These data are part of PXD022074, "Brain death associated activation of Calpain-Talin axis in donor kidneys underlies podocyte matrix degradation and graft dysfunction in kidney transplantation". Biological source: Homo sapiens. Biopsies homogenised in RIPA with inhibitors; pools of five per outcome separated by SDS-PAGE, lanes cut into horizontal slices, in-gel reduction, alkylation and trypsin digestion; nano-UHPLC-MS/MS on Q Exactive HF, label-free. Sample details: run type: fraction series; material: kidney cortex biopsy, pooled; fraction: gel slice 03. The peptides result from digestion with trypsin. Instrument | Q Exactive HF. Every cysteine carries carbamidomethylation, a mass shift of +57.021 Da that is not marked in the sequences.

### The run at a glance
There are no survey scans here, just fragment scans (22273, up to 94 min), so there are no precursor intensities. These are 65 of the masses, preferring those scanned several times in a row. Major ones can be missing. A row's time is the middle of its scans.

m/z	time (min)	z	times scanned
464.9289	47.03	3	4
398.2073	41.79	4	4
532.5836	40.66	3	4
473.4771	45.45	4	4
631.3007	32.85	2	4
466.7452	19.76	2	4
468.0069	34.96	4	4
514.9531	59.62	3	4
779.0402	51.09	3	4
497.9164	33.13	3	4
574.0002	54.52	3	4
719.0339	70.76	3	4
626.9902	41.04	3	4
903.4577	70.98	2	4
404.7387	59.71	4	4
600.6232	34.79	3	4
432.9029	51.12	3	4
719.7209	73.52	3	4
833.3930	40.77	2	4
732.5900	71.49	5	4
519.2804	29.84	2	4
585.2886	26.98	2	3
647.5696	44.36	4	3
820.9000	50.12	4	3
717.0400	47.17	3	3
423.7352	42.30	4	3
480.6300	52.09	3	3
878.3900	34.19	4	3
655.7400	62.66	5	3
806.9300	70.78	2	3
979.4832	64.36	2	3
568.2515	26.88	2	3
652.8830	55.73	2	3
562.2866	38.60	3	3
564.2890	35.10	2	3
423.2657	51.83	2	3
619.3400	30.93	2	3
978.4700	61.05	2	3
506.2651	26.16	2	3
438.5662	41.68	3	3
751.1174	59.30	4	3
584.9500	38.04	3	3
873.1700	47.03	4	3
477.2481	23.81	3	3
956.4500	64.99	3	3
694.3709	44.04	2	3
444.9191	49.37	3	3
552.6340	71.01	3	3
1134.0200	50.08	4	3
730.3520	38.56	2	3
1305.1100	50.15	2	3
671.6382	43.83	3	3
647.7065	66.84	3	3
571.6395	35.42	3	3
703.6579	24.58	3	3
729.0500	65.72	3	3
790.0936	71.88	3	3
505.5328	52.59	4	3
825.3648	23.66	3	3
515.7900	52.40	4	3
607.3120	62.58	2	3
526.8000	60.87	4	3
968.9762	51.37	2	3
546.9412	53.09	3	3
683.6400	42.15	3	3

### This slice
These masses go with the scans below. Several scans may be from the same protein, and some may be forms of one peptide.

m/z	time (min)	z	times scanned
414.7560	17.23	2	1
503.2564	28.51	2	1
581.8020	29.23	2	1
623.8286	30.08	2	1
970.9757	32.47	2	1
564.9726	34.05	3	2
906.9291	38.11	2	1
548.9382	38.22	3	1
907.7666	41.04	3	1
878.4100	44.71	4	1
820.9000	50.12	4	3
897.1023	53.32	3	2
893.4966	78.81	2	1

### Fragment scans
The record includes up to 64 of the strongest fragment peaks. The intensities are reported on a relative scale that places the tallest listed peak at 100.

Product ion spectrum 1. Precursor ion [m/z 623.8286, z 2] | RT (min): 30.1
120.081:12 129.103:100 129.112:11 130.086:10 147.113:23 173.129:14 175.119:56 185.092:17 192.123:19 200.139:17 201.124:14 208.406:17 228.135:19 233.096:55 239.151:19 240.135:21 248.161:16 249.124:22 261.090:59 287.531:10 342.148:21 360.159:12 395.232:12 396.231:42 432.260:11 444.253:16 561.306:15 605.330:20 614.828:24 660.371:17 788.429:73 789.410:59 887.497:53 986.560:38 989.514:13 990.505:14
ID: EMVVQVEREK
Reliability: firm, 99%
Close rivals: none
Protein: A-kinase anchor protein 12 (AKAP12, Q02952)
Explained peaks: [(147.11, "y1"), (432.26, "y3"), (561.31, "y4"), (660.37, "y5"), (788.43, "y6"), (887.50, "y7"), (444.25, "y7(2+)"), (986.56, "y8"), (261.09, "b2"), (360.16, "b3"), (129.10, "y1-H2O"), (130.09, "y1-NH3"), (342.15, "b3-H2O"), (233.10, "a2"), (614.83, "parent-H2O(2+)"), (200.14, "int. VQ-CO"), (228.14, "int. VQ")]

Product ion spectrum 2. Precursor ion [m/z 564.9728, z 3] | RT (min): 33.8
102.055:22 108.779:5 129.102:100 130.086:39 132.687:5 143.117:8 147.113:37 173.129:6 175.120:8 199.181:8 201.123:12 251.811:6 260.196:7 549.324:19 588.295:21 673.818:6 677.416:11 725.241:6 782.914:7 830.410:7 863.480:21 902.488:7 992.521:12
ID: KGLSSDLEGEKTTSLK
Reliability: firm, 99%
Close rivals: none
Protein: A-kinase anchor protein 12 (AKAP12, Q02952)
Explained peaks: [(147.11, "y1"), (260.20, "y2"), (549.32, "y5"), (677.42, "y6"), (863.48, "y8"), (992.52, "y9"), (782.91, "y15(2+)"), (588.30, "b6"), (129.10, "y1-H2O"), (130.09, "y1-NH3"), (173.13, "int. LS-CO"), (201.12, "int. LS"), (102.06, "imm E")]

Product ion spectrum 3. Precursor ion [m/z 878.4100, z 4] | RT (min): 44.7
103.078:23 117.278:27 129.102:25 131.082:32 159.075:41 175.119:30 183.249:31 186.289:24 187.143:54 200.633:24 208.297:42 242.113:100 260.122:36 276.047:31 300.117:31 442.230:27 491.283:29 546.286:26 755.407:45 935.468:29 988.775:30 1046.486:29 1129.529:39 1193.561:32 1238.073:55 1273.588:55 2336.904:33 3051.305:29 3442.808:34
ID: SATLSSTESTASEMQEEMKGSVEEPKPEEPKR as its M+1 isotope
Reliability: tentative, 45%
Close rivals: SATLSSTESTASEMQ(deam)EEMKGSVEEPKPEEPKR (speculative, 30%)
Deamidation and a 13C precursor both add about 1 Da.
Protein: A-kinase anchor protein 12 (AKAP12, Q02952), if the peptide is right
Explained peaks, taking the likeliest candidate: [(175.12, "y1"), (200.63, "y3(2+)"), (755.41, "y6"), (935.47, "y16(2+)"), (1129.53, "y19(2+)"), (1046.49, "y28(3+)"), (159.08, "b2"), (260.12, "b3"), (546.29, "y9-H2O(2+)"), (242.11, "b3-H2O"), (442.23, "b5-H2O"), (131.08, "a2")]

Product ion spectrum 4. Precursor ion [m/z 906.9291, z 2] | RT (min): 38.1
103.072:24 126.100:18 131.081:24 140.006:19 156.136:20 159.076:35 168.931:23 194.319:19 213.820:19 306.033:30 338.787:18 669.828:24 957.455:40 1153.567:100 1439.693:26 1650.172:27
ID: SAESPTSPVTSETGSTFK
Reliability: tentative, 60%
Close rivals: none
Protein: A-kinase anchor protein 12 (AKAP12, Q02952), if the peptide is right
Explained peaks: [(1153.57, "y11"), (159.08, "b2"), (957.46, "b10"), (131.08, "a2")]

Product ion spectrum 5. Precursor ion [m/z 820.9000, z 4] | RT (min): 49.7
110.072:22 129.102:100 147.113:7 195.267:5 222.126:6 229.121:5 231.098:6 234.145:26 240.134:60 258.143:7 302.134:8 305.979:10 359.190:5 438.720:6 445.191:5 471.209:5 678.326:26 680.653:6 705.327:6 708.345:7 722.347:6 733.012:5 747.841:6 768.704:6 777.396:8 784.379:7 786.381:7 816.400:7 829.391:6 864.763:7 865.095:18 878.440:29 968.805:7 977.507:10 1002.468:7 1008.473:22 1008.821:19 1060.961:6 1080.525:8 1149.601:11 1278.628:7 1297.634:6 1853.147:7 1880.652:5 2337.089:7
ID: EKTEAEPTHVNEEKLEHETAVTVSEEVSK as its M+1 isotope
Reliability: fair, 65%
Close rivals: EKTEAEPTHVN(deam)EEKLEHETAVTVSEEVSK (speculative, 15%)
Deamidation and a 13C precursor both add about 1 Da.
Protein: A-kinase anchor protein 12 (AKAP12, Q02952), if the peptide is right
Explained peaks, taking the likeliest candidate: [(147.11, "y1"), (234.15, "y2"), (678.33, "y6"), (777.40, "y7"), (878.44, "y8"), (977.51, "y9"), (1149.60, "y11"), (1278.63, "y12"), (708.35, "y13(2+)"), (864.76, "y23(3+)"), (258.14, "b2"), (359.19, "b3"), (747.84, "b13(2+)"), (129.10, "y1-H2O"), (240.13, "b2-H2O"), (471.21, "b4-NH3"), (816.40, "parent-NH3(4+)"), (231.10, "int. TE"), (302.13, "int. TEA"), (445.19, "int. VSEE"), (110.07, "imm H"), (865.10, "y23(3+) iso1")]

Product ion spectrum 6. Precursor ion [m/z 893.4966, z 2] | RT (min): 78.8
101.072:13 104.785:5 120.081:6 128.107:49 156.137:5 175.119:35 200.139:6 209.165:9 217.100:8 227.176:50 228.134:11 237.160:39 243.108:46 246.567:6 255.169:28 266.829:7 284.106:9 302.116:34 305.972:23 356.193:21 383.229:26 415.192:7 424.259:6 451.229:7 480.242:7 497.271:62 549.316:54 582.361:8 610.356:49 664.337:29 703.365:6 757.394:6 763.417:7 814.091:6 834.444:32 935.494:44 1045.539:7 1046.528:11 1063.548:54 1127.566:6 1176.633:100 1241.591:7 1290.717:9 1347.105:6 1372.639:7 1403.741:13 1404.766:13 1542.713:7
ID: (ac)-LVQNIIQTAVDQFVR
Reliability: good, 85%
Close rivals: none
Protein: A-kinase anchor protein 12 (AKAP12, Q02952)
Explained peaks: [(175.12, "y1"), (549.32, "y4"), (664.34, "y5"), (763.42, "y6"), (834.44, "y7"), (935.49, "y8"), (1063.55, "y9"), (1176.63, "y10"), (1403.74, "y12"), (255.17, "b2"), (383.23, "b3"), (497.27, "b4"), (610.36, "b5"), (1045.54, "y9-H2O"), (1046.53, "y9-NH3"), (237.16, "b2-H2O"), (480.24, "b4-NH3"), (128.11, "a1"), (227.18, "a2"), (582.36, "a5"), (200.14, "int. VQ-CO"), (228.13, "int. VQ"), (243.11, "int. QN"), (356.19, "int. QNI"), (101.07, "imm Q"), (120.08, "imm F")]

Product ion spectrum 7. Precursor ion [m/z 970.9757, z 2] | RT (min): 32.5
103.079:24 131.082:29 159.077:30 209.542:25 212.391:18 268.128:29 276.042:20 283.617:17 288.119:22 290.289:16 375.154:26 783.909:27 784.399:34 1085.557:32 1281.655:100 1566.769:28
ID: SAESPTSPVTSETGSTFKK
Reliability: good, 90%
Close rivals: none
Protein: A-kinase anchor protein 12 (AKAP12, Q02952)
Explained peaks: [(1085.56, "y10"), (1281.66, "y12"), (783.91, "y15(2+)"), (159.08, "b2"), (288.12, "b3"), (375.15, "b4"), (131.08, "a2")]

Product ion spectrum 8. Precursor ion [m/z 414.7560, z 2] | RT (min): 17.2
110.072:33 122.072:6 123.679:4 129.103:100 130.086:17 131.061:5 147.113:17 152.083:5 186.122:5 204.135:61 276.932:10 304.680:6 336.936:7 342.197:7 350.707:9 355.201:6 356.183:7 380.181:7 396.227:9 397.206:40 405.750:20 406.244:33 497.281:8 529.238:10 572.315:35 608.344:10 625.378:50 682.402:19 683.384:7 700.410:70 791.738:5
ID: KKRPDGK
Reliability: firm, 98%
Close rivals: none
Protein: A-kinase anchor protein 12 (AKAP12, Q02952)
Explained peaks: [(147.11, "y1"), (204.14, "y2"), (572.32, "y5"), (700.41, "y6"), (350.71, "y6(2+)"), (625.38, "b5"), (682.40, "b6"), (129.10, "y1-H2O"), (130.09, "y1-NH3"), (186.12, "y2-H2O"), (683.38, "y6-NH3"), (342.20, "y6-NH3(2+)"), (304.68, "b5-NH3(2+)"), (405.75, "parent-H2O(2+)"), (406.24, "parent-NH3(2+)"), (497.28, "int. KRPD")]

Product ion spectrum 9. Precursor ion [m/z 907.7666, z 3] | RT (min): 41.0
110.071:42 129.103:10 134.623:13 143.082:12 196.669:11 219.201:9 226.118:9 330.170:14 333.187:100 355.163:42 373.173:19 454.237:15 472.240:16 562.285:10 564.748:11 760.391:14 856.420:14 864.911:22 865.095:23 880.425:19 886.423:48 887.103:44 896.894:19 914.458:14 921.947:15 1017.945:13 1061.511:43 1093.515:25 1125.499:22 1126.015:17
ID: AATEVSKELSESQVHM(ox)M(ox)AAAVADGTR
Reliability: good, 90%
Close rivals: none
Protein: A-kinase anchor protein 12 (AKAP12, Q02952)
Explained peaks: [(333.19, "y3"), (760.39, "y8"), (1125.50, "y11"), (896.89, "y17(2+)"), (1017.95, "y19(2+)"), (143.08, "b2"), (373.17, "b4"), (472.24, "b5"), (226.12, "b3-H2O"), (355.16, "b4-H2O"), (454.24, "b5-H2O"), (1093.52, "b21-NH3(2+)"), (110.07, "imm H")]

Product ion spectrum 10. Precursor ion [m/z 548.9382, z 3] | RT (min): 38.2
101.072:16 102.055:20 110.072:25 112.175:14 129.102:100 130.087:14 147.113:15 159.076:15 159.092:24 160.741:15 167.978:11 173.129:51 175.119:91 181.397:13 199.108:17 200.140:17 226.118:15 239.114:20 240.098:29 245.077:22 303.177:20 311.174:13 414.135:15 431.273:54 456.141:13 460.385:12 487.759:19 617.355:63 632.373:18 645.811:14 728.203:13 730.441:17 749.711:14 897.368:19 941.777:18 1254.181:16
ID: QQVADEDEIWKQR
Reliability: firm, 98%
Close rivals: none
Protein: Protein PRRC2C (PRRC2C, Q9Y520)
Explained peaks: [(175.12, "y1"), (303.18, "y2"), (431.27, "y3"), (617.36, "y4"), (730.44, "y5"), (487.76, "y7(2+)"), (239.11, "b2-H2O"), (240.10, "b2-NH3"), (897.37, "b8-H2O"), (101.07, "a1"), (245.08, "int. DE"), (102.06, "imm E"), (159.09, "imm W")]

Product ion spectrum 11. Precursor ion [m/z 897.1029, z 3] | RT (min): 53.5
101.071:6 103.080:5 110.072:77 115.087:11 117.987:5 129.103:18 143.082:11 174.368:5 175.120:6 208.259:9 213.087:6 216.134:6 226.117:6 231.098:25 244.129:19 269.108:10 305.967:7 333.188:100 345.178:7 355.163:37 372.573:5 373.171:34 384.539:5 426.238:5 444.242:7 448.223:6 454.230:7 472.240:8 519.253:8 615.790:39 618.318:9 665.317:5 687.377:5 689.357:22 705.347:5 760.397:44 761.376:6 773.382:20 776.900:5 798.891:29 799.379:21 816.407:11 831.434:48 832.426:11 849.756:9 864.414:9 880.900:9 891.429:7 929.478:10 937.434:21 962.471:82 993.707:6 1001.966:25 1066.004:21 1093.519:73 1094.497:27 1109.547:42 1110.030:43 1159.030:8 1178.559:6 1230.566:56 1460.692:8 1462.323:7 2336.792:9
Relative to scan 9, this peptide measures about 31.99 Da lighter. Shared peaks include scan 9's b2, b4, b5, y3 and y8. Shifted by that mass, divided by the ion's charge: scan 9's y11 to 1093.52, y17(2+) to 880.90, y19(2+) to 1001.97.
ID: AATEVSKELSESQVHMMAAAVADGTR
Reliability: firm, 99%
Close rivals: none
Protein: A-kinase anchor protein 12 (AKAP12, Q02952)
Explained peaks: [(175.12, "y1"), (333.19, "y3"), (448.22, "y4"), (519.25, "y5"), (618.32, "y6"), (689.36, "y7"), (345.18, "y7(2+)"), (760.40, "y8"), (831.43, "y9"), (962.47, "y10"), (1093.52, "y11"), (1230.57, "y12"), (615.79, "y12(2+)"), (665.32, "y13(2+)"), (880.90, "y17(2+)"), (937.43, "y18(2+)"), (1001.97, "y19(2+)"), (1066.00, "y20(2+)"), (1109.55, "y21(2+)"), (143.08, "b2"), (244.13, "b3"), (373.17, "b4"), (472.24, "b5"), (687.38, "b7"), (816.41, "b8"), (929.48, "b9"), (798.89, "b15(2+)"), (864.41, "b16(2+)"), (226.12, "b3-H2O"), (355.16, "b4-H2O"), (454.23, "b5-H2O"), (799.38, "b8-NH3"), (115.09, "a2"), (216.13, "a3"), (444.24, "a5"), (891.43, "parent-NH3(3+)"), (213.09, "int. TE-H2O"), (231.10, "int. TE"), (269.11, "int. HM"), (101.07, "imm Q"), (110.07, "imm H")]

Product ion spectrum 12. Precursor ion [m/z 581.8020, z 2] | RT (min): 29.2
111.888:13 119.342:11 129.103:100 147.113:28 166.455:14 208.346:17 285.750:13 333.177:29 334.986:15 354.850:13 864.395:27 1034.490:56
ID: KGLSSDLEGEK
Reliability: good, 90%
Close rivals: none
Protein: A-kinase anchor protein 12 (AKAP12, Q02952)
Explained peaks: [(147.11, "y1"), (333.18, "y3"), (864.40, "y8"), (1034.49, "y10"), (129.10, "y1-H2O")]

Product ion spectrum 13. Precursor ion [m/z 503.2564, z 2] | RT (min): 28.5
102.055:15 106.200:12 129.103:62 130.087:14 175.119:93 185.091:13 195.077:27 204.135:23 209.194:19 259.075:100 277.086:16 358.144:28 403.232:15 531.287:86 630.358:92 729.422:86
ID: EM(ox)VVQVER
Reliability: firm, 99%
Close rivals: none
Protein: A-kinase anchor protein 12 (AKAP12, Q02952)
Explained peaks: [(175.12, "y1"), (403.23, "y3"), (531.29, "y4"), (630.36, "y5"), (729.42, "y6"), (277.09, "b2"), (259.08, "b2-H2O"), (358.14, "b3-H2O"), (102.06, "a1")]

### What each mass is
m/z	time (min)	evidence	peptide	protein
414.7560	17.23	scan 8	KKRPDGK	AKAP12
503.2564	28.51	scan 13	EM(ox)VVQVER	AKAP12
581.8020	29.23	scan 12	KGLSSDLEGEK	AKAP12
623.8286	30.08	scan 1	EMVVQVEREK	AKAP12
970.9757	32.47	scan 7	SAESPTSPVTSETGSTFKK	AKAP12
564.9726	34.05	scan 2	KGLSSDLEGEKTTSLK	AKAP12
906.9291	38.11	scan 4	SAESPTSPVTSETGSTFK (uncertain)	AKAP12, if the peptide is right
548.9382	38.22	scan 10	QQVADEDEIWKQR	PRRC2C
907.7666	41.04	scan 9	AATEVSKELSESQVHM(ox)M(ox)AAAVADGTR	AKAP12
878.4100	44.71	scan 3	SATLSSTESTASEMQEEMKGSVEEPKPEEPKR as its M+1 isotope (only a guess)	AKAP12, if the peptide is right
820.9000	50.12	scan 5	EKTEAEPTHVNEEKLEHETAVTVSEEVSK as its M+1 isotope (uncertain)	AKAP12, if the peptide is right
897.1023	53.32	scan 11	AATEVSKELSESQVHMMAAAVADGTR	AKAP12
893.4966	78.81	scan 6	(ac)-LVQNIIQTAVDQFVR	AKAP12

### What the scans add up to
- Scans 1, 2, 6, 7, 8, 9, 11, 12 and 13: 8 peptides of A-kinase anchor protein 12 (AKAP12, Q02952). These scans cover residues 280-298, 816-822, 876-901, 1336-1345, 1494-1509 and 1549-1563 of its 1782 residues. Scans 3, 4 and 5 may belong here too.